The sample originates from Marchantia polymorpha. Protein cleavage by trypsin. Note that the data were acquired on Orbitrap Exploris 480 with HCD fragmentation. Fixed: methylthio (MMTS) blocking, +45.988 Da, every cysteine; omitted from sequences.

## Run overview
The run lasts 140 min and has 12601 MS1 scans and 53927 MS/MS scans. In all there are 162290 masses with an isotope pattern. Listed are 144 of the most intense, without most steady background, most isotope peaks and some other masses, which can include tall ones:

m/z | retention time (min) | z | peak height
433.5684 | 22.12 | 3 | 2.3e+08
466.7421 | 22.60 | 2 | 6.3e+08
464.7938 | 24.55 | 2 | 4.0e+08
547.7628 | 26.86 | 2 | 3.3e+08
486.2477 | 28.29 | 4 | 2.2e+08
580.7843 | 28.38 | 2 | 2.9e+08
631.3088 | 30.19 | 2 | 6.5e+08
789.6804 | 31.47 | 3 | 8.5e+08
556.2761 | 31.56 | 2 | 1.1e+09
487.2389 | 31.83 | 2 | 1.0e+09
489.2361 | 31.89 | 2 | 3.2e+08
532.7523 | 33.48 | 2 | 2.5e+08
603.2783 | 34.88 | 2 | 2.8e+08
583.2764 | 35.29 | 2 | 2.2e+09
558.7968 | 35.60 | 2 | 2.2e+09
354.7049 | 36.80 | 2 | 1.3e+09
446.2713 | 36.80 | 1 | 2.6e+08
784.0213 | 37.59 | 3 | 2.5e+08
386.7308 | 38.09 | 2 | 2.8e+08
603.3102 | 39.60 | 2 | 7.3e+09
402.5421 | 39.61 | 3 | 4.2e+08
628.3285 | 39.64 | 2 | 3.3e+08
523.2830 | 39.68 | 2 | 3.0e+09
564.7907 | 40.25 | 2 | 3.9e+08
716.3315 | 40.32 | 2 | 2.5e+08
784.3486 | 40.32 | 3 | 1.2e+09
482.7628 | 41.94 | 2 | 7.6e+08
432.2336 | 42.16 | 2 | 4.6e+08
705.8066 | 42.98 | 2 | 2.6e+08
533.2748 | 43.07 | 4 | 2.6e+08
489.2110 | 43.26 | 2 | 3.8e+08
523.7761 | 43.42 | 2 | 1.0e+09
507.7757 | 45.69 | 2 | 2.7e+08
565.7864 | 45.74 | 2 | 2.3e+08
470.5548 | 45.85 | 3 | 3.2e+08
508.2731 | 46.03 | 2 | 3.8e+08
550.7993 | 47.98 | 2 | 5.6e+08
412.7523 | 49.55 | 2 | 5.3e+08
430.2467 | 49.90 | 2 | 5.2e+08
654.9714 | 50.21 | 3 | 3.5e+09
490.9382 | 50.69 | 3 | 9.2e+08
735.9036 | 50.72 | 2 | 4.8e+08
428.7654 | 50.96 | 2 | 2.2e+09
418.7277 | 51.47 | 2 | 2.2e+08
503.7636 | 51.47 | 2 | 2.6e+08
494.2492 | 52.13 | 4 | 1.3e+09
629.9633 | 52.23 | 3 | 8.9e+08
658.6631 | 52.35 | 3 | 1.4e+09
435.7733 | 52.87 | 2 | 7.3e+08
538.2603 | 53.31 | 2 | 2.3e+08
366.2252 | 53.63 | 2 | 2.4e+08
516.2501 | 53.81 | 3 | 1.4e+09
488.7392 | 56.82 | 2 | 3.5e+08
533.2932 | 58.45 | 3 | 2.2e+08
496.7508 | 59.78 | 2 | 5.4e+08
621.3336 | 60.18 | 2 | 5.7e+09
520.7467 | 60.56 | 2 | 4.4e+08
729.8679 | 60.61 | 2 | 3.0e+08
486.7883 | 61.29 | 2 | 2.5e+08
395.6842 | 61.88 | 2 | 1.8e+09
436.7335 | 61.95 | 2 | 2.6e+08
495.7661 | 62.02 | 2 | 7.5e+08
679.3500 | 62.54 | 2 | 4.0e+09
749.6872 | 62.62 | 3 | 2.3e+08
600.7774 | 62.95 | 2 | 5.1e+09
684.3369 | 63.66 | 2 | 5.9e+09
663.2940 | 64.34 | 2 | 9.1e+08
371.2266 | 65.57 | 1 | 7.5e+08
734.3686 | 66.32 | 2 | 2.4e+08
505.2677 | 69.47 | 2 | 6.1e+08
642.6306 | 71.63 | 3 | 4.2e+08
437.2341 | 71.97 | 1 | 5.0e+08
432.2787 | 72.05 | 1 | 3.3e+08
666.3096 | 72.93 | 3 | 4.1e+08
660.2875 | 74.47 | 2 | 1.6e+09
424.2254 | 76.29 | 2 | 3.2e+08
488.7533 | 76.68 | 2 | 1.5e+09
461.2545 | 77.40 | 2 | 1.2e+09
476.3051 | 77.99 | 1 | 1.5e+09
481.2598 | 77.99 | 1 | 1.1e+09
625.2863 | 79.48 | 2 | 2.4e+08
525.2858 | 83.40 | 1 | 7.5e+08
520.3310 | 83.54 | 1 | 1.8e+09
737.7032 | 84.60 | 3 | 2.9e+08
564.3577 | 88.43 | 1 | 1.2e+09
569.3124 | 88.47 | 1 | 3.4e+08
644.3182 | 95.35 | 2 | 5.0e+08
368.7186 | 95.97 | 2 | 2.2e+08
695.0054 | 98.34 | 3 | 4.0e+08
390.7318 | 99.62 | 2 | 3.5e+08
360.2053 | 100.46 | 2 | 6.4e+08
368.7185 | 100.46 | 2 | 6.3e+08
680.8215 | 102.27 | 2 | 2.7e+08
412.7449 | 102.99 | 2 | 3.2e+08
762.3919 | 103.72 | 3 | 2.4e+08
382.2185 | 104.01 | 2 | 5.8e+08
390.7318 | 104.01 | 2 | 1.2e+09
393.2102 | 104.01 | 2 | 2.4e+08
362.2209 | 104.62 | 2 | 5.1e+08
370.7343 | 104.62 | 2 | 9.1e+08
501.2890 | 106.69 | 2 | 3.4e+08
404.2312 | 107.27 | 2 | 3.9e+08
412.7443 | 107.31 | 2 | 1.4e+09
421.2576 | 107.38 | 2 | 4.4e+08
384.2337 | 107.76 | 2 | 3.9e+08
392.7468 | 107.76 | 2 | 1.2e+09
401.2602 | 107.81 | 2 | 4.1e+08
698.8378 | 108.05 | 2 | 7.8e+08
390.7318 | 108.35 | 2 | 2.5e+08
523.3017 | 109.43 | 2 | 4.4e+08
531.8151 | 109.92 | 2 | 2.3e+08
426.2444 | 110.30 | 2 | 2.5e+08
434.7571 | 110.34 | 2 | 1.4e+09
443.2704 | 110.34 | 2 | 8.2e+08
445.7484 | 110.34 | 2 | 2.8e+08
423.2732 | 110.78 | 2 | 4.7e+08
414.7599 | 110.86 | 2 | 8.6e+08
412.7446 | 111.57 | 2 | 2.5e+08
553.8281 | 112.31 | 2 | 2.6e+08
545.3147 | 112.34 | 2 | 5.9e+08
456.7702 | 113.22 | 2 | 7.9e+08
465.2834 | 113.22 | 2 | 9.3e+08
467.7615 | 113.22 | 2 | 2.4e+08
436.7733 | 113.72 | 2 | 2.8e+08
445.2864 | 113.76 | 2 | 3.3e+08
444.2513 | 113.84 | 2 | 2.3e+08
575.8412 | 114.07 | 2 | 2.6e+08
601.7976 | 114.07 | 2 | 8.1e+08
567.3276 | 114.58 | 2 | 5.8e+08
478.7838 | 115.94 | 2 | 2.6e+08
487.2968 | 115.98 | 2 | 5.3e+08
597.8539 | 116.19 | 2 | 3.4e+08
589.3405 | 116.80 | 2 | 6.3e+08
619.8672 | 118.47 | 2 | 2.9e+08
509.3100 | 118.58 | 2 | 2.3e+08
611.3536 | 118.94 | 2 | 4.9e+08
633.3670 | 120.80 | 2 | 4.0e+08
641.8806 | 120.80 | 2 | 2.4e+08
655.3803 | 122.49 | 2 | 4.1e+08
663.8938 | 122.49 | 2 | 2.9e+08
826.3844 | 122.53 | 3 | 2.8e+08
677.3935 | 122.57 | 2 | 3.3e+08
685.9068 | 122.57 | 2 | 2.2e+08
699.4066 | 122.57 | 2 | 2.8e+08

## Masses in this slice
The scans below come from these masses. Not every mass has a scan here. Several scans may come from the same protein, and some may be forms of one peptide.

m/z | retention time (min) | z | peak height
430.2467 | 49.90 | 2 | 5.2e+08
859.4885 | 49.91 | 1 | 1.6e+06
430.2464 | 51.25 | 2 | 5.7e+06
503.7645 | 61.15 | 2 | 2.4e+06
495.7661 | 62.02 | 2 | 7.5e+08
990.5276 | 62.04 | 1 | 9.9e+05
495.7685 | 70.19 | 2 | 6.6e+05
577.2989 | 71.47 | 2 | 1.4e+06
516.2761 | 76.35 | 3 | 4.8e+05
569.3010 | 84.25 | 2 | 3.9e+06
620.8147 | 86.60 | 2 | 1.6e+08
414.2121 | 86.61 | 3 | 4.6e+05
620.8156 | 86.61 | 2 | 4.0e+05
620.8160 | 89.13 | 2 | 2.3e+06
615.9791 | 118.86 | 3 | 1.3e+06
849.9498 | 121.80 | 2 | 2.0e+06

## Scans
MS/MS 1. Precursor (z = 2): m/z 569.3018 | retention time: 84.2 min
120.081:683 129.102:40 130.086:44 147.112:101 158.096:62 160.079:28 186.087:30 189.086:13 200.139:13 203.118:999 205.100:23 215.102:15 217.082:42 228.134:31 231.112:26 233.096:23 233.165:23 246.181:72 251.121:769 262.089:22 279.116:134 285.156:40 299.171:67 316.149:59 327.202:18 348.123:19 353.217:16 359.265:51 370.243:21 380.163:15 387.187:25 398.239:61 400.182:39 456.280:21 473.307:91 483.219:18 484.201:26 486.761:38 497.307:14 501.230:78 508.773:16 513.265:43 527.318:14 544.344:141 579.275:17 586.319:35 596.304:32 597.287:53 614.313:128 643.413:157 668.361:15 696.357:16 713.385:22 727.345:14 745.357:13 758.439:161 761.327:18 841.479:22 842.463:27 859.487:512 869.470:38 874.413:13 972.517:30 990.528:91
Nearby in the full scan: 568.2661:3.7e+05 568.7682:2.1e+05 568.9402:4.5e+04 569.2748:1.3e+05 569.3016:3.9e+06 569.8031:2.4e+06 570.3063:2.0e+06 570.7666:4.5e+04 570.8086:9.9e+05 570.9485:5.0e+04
Rank 1: FMTDVANLVK (high)
Assignments: 251.121 = a2, 120.081 = Imm-F, 859.487 = y8, 758.439 = y7, 643.413 = y6, 544.344 = y5, 279.116 = b2, 147.112 = y1, 990.528 = y9, 473.307 = y4, 246.181 = y2, 299.171 = int ANL, 398.239 = int VANL, 316.149 = int TDV, 359.265 = y3, 130.086 = y1-NH3, 217.082 = int TD, 129.102 = y1-H2O, 285.156 = int VAN, 400.182 = int DVAN, 486.761 = y9-H2O^2, 228.134 = int NL, 972.517 = y9-H2O, 186.087 = int AN, 842.463 = y8-NH3, 387.187 = int TDVA, 233.096 = int MT, 205.100 = int MT-CO, 841.479 = y8-H2O, 456.280 = y4-NH3, 348.123 = int MTD, 761.327 = b7-H2O, 327.202 = int NLV, 380.163 = b3, 215.102 = int DV, 527.318 = y5-NH3, 874.413 = b8-H2O, 189.086 = int TD-CO, 200.139 = int NL-CO

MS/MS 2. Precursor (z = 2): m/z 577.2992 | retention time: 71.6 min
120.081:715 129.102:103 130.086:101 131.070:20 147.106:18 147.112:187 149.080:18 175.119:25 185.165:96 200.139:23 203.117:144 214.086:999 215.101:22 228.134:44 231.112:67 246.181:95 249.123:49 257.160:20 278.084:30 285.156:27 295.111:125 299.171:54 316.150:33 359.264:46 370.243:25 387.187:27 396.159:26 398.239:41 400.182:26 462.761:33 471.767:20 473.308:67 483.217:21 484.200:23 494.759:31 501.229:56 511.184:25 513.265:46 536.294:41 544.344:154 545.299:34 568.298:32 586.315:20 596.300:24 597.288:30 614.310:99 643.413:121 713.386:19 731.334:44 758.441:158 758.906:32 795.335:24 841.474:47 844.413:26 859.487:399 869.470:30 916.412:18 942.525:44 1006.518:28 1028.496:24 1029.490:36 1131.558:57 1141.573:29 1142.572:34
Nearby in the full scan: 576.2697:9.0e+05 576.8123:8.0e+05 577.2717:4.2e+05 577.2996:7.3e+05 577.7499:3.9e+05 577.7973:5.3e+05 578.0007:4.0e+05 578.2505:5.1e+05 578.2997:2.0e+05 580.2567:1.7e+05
Against scan 1, this peptide measures about 15.99 Da heavier. Shared peaks include that scan's y1, y2, y3, y4, y5, y6, y7 and y8. Shifted by that mass: scan 1's b2 to 295.111, b3 to 396.159, y9 to 1006.518.
Rank 1: FM(+15.99)TDVANLVK (high)
Assignments: 120.081 = Imm-F, 859.487 = y8, 147.112 = y1, 758.441 = y7, 544.344 = y5, 295.111 = b2, 643.413 = y6, 129.102 = y1-H2O, 130.086 = y1-NH3, 246.181 = y2, 231.112 = b2-CH4SO, 473.308 = y4, 299.171 = int ANL, 841.474 = y8-H2O, 359.264 = y3, 228.134 = int NL, 731.334 = b7-CH4SO, 942.525 = y9-CH4SO, 398.239 = int VANL, 545.299 = parent-CH4SO^2, 316.150 = int TDV, 568.298 = parent-H2O^2, 494.759 = y9-H2O^2, 1006.518 = y9, 285.156 = int VAN, 387.187 = int TDVA, 396.159 = b3, 400.182 = int DVAN, 844.413 = b8-CH4SO, 511.184 = b4, 795.335 = b7, 200.139 = int NL-CO, 215.101 = int DV

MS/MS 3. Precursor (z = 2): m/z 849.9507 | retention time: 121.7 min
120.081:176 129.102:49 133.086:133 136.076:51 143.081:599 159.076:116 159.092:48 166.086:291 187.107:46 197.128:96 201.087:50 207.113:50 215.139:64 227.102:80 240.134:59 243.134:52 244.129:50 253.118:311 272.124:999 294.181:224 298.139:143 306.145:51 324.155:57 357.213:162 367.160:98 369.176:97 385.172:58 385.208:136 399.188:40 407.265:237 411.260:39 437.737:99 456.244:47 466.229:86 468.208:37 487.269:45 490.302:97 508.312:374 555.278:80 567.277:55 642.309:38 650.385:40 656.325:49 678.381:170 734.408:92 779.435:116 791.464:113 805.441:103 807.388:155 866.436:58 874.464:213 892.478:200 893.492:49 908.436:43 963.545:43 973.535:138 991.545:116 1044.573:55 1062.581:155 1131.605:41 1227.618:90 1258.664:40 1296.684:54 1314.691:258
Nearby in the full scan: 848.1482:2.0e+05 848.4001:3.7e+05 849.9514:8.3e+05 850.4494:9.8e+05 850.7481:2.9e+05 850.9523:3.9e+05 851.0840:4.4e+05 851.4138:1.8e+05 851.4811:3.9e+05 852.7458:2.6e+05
Rank 1: AAEIPPVLTPEASVASF (high)
Assignments: 272.124 = b3, 143.081 = b2, 508.312 = int PPVLT, 253.118 = y2, 166.086 = y1, 1314.691 = y13, 407.265 = int IPPV, 294.181 = int PPV, 120.081 = Imm-F, 678.381 = b7, 357.213 = a4, 807.388 = y8, 298.139 = int PEA, 385.208 = b4, 159.076 = int AS, 791.464 = b8, 197.128 = int PV, 555.278 = int PEASVA, 227.102 = int PE, 215.139 = int LT, 385.172 = int PEAS, 324.155 = y3, 1296.684 = y13-H2O, 243.134 = int EI, 306.145 = y3-H2O, 201.087 = int AE, 244.129 = a3, 187.107 = int SV, 908.436 = y9, 399.188 = int TPEA, 650.385 = a7, 1258.664 = b13-H2O, 411.260 = int PVLT

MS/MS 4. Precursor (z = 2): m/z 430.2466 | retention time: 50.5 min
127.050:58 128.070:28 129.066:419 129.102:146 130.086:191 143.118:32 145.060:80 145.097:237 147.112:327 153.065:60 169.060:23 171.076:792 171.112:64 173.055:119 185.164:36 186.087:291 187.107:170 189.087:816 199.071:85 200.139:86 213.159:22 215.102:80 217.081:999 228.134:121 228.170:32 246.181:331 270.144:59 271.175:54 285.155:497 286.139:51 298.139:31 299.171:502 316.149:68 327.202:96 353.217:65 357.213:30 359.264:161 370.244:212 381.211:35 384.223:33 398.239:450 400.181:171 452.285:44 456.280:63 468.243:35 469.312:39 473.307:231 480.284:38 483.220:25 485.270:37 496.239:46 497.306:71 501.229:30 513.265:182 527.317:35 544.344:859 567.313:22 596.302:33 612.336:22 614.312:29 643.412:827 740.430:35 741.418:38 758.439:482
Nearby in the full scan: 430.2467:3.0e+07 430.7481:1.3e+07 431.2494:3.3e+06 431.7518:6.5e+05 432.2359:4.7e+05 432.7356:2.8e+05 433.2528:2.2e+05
Relative to scan 1, this peptide measures about 278.11 Da lighter. Recurring here: scan 1's y1, y2, y3, y4, y5, y6 and y7.
Rank 1: TDVANLVK (high)
Assignments: 217.081 = b2, 544.344 = y5, 643.412 = y6, 189.087 = a2, 299.171 = int ANL, 285.155 = int VAN, 758.439 = y7, 398.239 = int VANL, 246.181 = y2, 147.112 = y1, 186.087 = int AN, 473.307 = y4, 130.086 = y1-NH3, 400.181 = int DVAN, 187.107 = int DV-CO, 359.264 = y3, 129.102 = y1-H2O, 228.134 = int NL, 327.202 = int NLV, 200.139 = int NL-CO, 199.071 = b2-H2O, 215.102 = int DV, 316.149 = b3, 171.112 = int VA, 456.280 = y4-NH3, 286.139 = int DVA, 741.418 = y7-NH3, 185.164 = int LV-CO, 527.317 = y5-NH3, 740.430 = y7-H2O, 596.302 = b6-H2O, 143.118 = int VA-CO, 228.170 = y2-H2O, 298.139 = b3-H2O, 501.229 = b5, 614.312 = b6, 483.220 = b5-H2O, 213.159 = int LV

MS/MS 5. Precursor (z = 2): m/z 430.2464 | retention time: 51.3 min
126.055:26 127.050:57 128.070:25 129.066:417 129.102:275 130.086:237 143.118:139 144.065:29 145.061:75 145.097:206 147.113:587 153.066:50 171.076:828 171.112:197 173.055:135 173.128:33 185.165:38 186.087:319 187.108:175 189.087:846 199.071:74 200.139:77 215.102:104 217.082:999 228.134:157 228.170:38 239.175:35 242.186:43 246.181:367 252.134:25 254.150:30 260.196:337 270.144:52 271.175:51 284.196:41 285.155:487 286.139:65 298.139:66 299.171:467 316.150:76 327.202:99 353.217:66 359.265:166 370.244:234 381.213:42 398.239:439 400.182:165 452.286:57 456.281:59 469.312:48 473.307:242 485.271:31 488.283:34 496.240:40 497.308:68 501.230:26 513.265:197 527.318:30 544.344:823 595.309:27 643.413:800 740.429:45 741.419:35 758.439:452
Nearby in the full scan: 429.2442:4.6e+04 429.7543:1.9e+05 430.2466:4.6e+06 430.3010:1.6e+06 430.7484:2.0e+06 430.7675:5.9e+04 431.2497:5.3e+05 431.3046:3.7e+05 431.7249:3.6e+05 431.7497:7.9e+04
Same precursor as scan 4. The peaks in common include scan 4's b5, y1, y2, y3, y4, y5, y6 and y7.
Rank 1: TDVANLVK (high)
Assignments: 217.082 = b2, 189.087 = a2, 544.344 = y5, 643.413 = y6, 147.113 = y1, 285.155 = int VAN, 299.171 = int ANL, 758.439 = y7, 398.239 = int VANL, 246.181 = y2, 186.087 = int AN, 129.102 = y1-H2O, 473.307 = y4, 130.086 = y1-NH3, 171.112 = int VA, 187.108 = int DV-CO, 359.265 = y3, 400.182 = int DVAN, 228.134 = int NL, 143.118 = int VA-CO, 215.102 = int DV, 327.202 = int NLV, 200.139 = int NL-CO, 316.150 = b3, 199.071 = b2-H2O, 298.139 = b3-H2O, 286.139 = int DVA, 456.281 = y4-NH3, 740.429 = y7-H2O, 228.170 = y2-H2O, 741.419 = y7-NH3, 527.318 = y5-NH3, 501.230 = b5

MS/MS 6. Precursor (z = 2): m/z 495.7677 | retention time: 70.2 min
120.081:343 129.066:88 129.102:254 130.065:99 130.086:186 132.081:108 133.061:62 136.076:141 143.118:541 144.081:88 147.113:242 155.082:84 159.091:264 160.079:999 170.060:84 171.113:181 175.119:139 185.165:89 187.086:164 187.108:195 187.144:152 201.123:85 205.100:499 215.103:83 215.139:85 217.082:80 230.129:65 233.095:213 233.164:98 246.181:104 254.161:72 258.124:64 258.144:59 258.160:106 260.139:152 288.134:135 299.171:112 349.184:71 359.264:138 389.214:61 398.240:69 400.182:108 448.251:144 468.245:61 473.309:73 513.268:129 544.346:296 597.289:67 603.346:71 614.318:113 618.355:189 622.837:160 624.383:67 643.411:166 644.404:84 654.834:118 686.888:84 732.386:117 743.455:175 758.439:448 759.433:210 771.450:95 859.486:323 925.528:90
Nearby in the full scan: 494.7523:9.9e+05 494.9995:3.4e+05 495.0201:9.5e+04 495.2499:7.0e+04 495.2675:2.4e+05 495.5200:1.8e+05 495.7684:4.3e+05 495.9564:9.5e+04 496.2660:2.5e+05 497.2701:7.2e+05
Against scan 4, this peptide measures about 131.04 Da heavier. The peaks in common include that scan's y1, y2, y3, y4, y5, y6 and y7.
Rank 1: MTDVANLVK (high)
Assignments: 205.100 = a2, 758.439 = y7, 859.486 = y8, 544.346 = y5, 129.102 = y1-H2O, 147.113 = y1, 233.095 = b2, 130.086 = y1-NH3, 643.411 = y6, 359.264 = y3, 299.171 = int ANL, 400.182 = int DVAN, 246.181 = y2, 473.309 = y4, 398.240 = int VANL

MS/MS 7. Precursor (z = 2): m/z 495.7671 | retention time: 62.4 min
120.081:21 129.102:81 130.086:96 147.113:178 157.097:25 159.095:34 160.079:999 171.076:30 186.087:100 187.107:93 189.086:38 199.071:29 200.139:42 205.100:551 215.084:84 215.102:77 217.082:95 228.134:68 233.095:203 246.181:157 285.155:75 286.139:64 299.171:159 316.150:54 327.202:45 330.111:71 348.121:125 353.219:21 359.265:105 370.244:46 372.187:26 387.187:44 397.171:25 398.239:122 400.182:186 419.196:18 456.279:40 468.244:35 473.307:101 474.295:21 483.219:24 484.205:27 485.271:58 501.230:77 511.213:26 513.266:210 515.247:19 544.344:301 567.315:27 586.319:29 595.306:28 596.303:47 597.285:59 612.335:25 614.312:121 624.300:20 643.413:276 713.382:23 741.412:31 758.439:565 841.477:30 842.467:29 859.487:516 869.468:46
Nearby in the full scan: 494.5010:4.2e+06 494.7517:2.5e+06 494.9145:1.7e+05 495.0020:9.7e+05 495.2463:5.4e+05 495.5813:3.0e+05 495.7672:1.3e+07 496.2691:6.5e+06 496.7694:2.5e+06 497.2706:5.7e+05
Same precursor as scan 6, but 8 min earlier. Shared peaks include that scan's y1, y2, y3, y4, y5, y6, y7 and y8.
Rank 1: MTDVANLVK (high)
Assignments: 758.439 = y7, 205.100 = a2, 859.487 = y8, 544.344 = y5, 643.413 = y6, 233.095 = b2, 400.182 = int DVAN, 147.113 = y1, 299.171 = int ANL, 246.181 = y2, 348.121 = b3, 398.239 = int VANL, 359.265 = y3, 473.307 = y4, 186.087 = int AN, 130.086 = y1-NH3, 217.082 = int TD, 187.107 = int DV-CO, 215.084 = b2-H2O, 129.102 = y1-H2O, 215.102 = int DV, 285.155 = int VAN, 330.111 = b3-H2O, 228.134 = int NL, 286.139 = int DVA, 316.150 = int TDV, 327.202 = int NLV, 387.187 = int TDVA, 200.139 = int NL-CO, 456.279 = y4-NH3, 189.086 = int TD-CO, 741.412 = y7-NH3, 841.477 = y8-H2O, 199.071 = int TD-H2O, 842.467 = y8-NH3

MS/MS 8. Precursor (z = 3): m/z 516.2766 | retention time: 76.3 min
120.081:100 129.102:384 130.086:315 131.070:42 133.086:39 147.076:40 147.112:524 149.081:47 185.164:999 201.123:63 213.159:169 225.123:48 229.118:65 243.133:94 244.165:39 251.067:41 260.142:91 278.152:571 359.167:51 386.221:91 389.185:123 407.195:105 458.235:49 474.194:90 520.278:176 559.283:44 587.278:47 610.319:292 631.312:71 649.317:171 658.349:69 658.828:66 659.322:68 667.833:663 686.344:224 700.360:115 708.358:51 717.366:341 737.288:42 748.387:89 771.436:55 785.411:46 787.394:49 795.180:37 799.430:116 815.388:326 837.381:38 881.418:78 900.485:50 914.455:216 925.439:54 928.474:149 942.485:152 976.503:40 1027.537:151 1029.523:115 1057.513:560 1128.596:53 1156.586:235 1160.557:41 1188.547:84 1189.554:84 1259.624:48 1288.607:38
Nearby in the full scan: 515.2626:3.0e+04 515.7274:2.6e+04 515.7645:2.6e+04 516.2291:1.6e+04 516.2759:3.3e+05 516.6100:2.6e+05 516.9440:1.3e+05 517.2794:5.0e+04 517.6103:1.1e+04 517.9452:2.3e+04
Rank 1: LVDSRDIVELEMK (high)
Assignments: 185.164 = a2, 667.833 = y11^2, 278.152 = y2, 147.112 = y1, 129.102 = y1-H2O, 717.366 = y12^2, 130.086 = y1-NH3, 610.319 = y10^2, 686.344 = b6, 520.278 = y4, 649.317 = y5, 213.159 = b2, 1027.537 = b9, 389.185 = y3-H2O, 799.430 = b7, 407.195 = y3, 243.133 = int EL, 260.142 = y2-H2O, 474.194 = int DSRD, 748.387 = y6, 631.312 = y5-H2O, 658.349 = a6, 659.322 = y11-NH3^2, 658.828 = y11-H2O^2, 229.118 = int DI, 201.123 = int DI-CO, 771.436 = a7, 359.167 = int DSR, 708.358 = y12-H2O^2, 458.235 = int VDSR, 225.123 = int EL-H2O, 976.503 = y8

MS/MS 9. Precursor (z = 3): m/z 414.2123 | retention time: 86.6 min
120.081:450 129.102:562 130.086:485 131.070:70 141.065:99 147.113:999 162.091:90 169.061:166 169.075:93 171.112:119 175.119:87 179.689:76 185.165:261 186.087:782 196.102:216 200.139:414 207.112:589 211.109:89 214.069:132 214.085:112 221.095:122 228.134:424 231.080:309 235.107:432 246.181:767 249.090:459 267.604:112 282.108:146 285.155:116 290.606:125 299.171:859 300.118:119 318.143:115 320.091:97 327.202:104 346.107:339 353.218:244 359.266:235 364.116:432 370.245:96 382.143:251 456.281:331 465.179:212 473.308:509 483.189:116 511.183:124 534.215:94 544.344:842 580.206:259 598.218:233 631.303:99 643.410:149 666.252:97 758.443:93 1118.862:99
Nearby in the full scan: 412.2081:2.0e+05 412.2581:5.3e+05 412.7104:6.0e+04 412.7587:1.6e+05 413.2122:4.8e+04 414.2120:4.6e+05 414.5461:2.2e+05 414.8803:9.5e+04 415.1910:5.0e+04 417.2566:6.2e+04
Against scan 2, this peptide measures about 87.03 Da heavier. Shared peaks include that scan's y1, y2, y3, y4, y5, y6 and y7. Moved by the same mass: that scan's b2 to 382.143 (b3 here), b3 to 483.189 (b4 here), b4 to 598.218 (b5 here).
Rank 1: SFM(+15.99)TDVANLVK (high)
Assignments: 147.113 = y1, 299.171 = int ANL, 544.344 = y5, 186.087 = int AN, 246.181 = y2, 207.112 = a2, 129.102 = y1-H2O, 473.308 = y4, 130.086 = y1-NH3, 249.090 = int M(+15.99)T, 120.081 = Imm-F, 364.116 = int M(+15.99)TD, 235.107 = b2, 228.134 = int NL, 200.139 = int NL-CO, 346.107 = int M(+15.99)TD-H2O, 456.281 = y4-NH3, 231.080 = int M(+15.99)T-H2O, 580.206 = b5-H2O, 382.143 = b3, 359.266 = y3, 598.218 = b5, 465.179 = b4-H2O, 643.410 = y6, 511.183 = int FM(+15.99)TD, 221.095 = int M(+15.99)T-CO, 171.112 = int VA, 285.155 = int VAN, 483.189 = b4, 318.143 = b3-CH4SO, 327.202 = int NLV, 534.215 = b5-CH4SO, 758.443 = y7

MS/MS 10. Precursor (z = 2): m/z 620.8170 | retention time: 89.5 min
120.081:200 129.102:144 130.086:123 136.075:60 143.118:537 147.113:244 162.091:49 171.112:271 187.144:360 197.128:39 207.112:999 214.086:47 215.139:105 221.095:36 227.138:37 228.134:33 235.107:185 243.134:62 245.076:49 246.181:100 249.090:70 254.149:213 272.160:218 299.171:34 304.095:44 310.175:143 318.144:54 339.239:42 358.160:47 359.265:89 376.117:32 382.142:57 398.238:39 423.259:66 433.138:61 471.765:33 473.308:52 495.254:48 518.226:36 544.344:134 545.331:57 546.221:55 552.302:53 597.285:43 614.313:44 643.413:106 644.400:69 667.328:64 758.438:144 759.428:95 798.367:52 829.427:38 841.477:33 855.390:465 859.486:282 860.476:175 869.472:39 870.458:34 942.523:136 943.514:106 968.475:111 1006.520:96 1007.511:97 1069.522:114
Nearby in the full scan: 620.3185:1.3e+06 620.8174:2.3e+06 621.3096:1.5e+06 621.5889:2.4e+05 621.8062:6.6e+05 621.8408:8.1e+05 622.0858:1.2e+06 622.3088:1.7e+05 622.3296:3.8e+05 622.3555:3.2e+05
The same neutral mass as scan 9, at another charge, but 3 min later. Recurring here: scan 9's b3, y1, y2, y3, y4, y5, y6 and y7.
Rank 1: SFM(+15.99)TDVANLVK (high)
Assignments: 207.112 = a2, 859.486 = y8, 147.113 = y1, 120.081 = Imm-F, 235.107 = b2, 129.102 = y1-H2O, 758.438 = y7, 942.523 = y9-CH4SO, 544.344 = y5, 130.086 = y1-NH3, 643.413 = y6, 246.181 = y2, 1006.520 = y9, 359.265 = y3, 382.142 = b3, 318.144 = b3-CH4SO, 473.308 = y4, 495.254 = y9-NH3^2, 398.238 = int VANL, 299.171 = int ANL, 841.477 = y8-H2O

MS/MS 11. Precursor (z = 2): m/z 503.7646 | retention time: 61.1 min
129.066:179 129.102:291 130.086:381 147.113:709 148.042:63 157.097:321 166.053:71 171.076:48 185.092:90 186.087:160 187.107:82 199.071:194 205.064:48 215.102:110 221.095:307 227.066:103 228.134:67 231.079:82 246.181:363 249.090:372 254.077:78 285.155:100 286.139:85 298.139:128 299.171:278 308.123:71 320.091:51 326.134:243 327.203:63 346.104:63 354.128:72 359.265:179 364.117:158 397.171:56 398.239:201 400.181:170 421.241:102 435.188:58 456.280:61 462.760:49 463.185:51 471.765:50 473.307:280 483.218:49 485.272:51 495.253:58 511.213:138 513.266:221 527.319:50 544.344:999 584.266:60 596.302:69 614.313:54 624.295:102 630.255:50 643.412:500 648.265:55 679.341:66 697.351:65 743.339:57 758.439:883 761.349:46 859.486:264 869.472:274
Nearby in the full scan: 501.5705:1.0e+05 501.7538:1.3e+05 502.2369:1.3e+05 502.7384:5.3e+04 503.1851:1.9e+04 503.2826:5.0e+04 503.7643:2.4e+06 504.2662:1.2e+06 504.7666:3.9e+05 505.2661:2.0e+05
Relative to scan 6, the neutral mass is about 15.99 Da heavier. The peaks in common include that scan's y1, y2, y3, y4, y5, y6, y7 and y8. Moved by the same mass: scan 6's b2 to 249.090.
Rank 1: M(+15.99)TDVANLVK (high)
Assignments: 544.344 = y5, 758.439 = y7, 147.113 = y1, 643.412 = y6, 130.086 = y1-NH3, 249.090 = b2, 246.181 = y2, 221.095 = a2, 129.102 = y1-H2O, 473.307 = y4, 299.171 = int ANL, 859.486 = y8, 398.239 = int VANL, 359.265 = y3, 400.181 = int DVAN, 186.087 = int AN, 364.117 = b3, 215.102 = int DV, 421.241 = y8-H2O^2, 285.155 = int VAN, 185.092 = b2-CH4SO, 286.139 = int DVA, 187.107 = int DV-CO, 231.079 = b2-H2O, 228.134 = int NL, 697.351 = b7-CH4SO, 327.203 = int NLV, 346.104 = b3-H2O, 456.280 = y4-NH3, 584.266 = b6-CH4SO, 495.253 = parent-NH3^2, 435.188 = a4, 743.339 = b7-H2O, 648.265 = b6, 463.185 = b4, 527.319 = y5-NH3, 630.255 = b6-H2O, 471.765 = parent-CH4SO^2, 761.349 = b7

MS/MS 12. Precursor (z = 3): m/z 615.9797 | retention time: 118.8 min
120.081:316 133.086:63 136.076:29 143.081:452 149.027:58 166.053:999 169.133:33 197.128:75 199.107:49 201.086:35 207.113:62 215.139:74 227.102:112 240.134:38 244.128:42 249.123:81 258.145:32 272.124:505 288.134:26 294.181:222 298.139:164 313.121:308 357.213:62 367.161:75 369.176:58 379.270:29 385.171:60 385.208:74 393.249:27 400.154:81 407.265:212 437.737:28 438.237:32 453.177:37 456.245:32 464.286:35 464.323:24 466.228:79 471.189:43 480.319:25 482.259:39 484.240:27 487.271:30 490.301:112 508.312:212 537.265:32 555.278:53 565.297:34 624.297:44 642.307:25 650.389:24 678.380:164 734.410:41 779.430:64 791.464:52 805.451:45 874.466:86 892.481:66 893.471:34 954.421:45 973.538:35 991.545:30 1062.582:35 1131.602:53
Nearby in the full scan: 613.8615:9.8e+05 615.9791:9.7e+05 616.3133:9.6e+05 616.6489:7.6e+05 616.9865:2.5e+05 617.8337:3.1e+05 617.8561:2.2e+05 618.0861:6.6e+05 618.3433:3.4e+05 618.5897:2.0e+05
Relative to scan 3, the neutral mass is about 147.03 Da heavier. Recurring here: that scan's b2, b3, b4, b7 and b8. Moved by the same mass: that scan's y1 to 313.121 (y2 here), y2 to 400.154 (y3 here), y3 to 471.189 (y4 here), y8 to 954.421 (y9 here).
Rank 1: AAEIPPVLTPEASVASFM(+15.99) (high)
Assignments: 166.053 = y1, 272.124 = b3, 143.081 = b2, 120.081 = Imm-F, 313.121 = y2, 294.181 = int PPV, 407.265 = int IPPV, 508.312 = int PPVLT, 298.139 = int PEA, 678.380 = b7, 227.102 = int PE, 400.154 = y3, 249.123 = y2-CH4SO, 197.128 = int PV, 215.139 = int LT, 385.208 = b4, 357.213 = a4, 385.171 = int PEAS, 555.278 = int PEASVA, 791.464 = b8, 199.107 = int TP, 954.421 = y9, 471.189 = y4, 244.128 = a3, 482.259 = b5, 240.134 = int ASV-H2O, 453.177 = y4-H2O, 201.086 = int AE, 169.133 = int PV-CO, 258.145 = int ASV, 484.240 = int PEASV, 650.389 = a7

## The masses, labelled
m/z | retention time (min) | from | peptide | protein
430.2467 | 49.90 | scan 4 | TDVANLVK | Biotin carboxyl carrier protein of acetyl-CoA carboxylase (A0A176VKB0)
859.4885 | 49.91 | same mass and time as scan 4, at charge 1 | TDVANLVK | Biotin carboxyl carrier protein of acetyl-CoA carboxylase (A0A176VKB0)
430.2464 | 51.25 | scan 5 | TDVANLVK | Biotin carboxyl carrier protein of acetyl-CoA carboxylase (A0A176VKB0)
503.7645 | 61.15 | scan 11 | M(+15.99)TDVANLVK | Biotin carboxyl carrier protein of acetyl-CoA carboxylase (A0A176VKB0)
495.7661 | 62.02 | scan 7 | MTDVANLVK | Biotin carboxyl carrier protein of acetyl-CoA carboxylase (A0A176VKB0)
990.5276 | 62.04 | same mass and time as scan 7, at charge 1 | MTDVANLVK | Biotin carboxyl carrier protein of acetyl-CoA carboxylase (A0A176VKB0)
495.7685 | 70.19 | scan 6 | MTDVANLVK | Biotin carboxyl carrier protein of acetyl-CoA carboxylase (A0A176VKB0)
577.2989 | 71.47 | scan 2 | FM(+15.99)TDVANLVK | Biotin carboxyl carrier protein of acetyl-CoA carboxylase (A0A176VKB0)
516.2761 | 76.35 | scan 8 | LVDSRDIVELEMK | Biotin carboxyl carrier protein of acetyl-CoA carboxylase (A0A176VKB0)
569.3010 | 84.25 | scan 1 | FMTDVANLVK | Biotin carboxyl carrier protein of acetyl-CoA carboxylase (A0A176VKB0)
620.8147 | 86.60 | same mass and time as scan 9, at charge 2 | SFM(+15.99)TDVANLVK | Biotin carboxyl carrier protein of acetyl-CoA carboxylase (A0A176VKB0)
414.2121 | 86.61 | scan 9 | SFM(+15.99)TDVANLVK | Biotin carboxyl carrier protein of acetyl-CoA carboxylase (A0A176VKB0)
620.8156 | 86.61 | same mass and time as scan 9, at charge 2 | SFM(+15.99)TDVANLVK | Biotin carboxyl carrier protein of acetyl-CoA carboxylase (A0A176VKB0)
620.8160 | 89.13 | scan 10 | SFM(+15.99)TDVANLVK | Biotin carboxyl carrier protein of acetyl-CoA carboxylase (A0A176VKB0)
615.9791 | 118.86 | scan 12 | AAEIPPVLTPEASVASFM(+15.99) | Biotin carboxyl carrier protein of acetyl-CoA carboxylase (A0A176VKB0)
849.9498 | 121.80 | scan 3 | AAEIPPVLTPEASVASF | Biotin carboxyl carrier protein of acetyl-CoA carboxylase (A0A176VKB0)

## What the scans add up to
- Scans 1, 2, 3, 4, 5, 6, 7, 8, 9, 10, 11 and 12: 7 peptides of Biotin carboxyl carrier protein of acetyl-CoA carboxylase (AXG93_3932s1090, A0A176VKB0). These scans cover residues 86-124 of its 275 residues.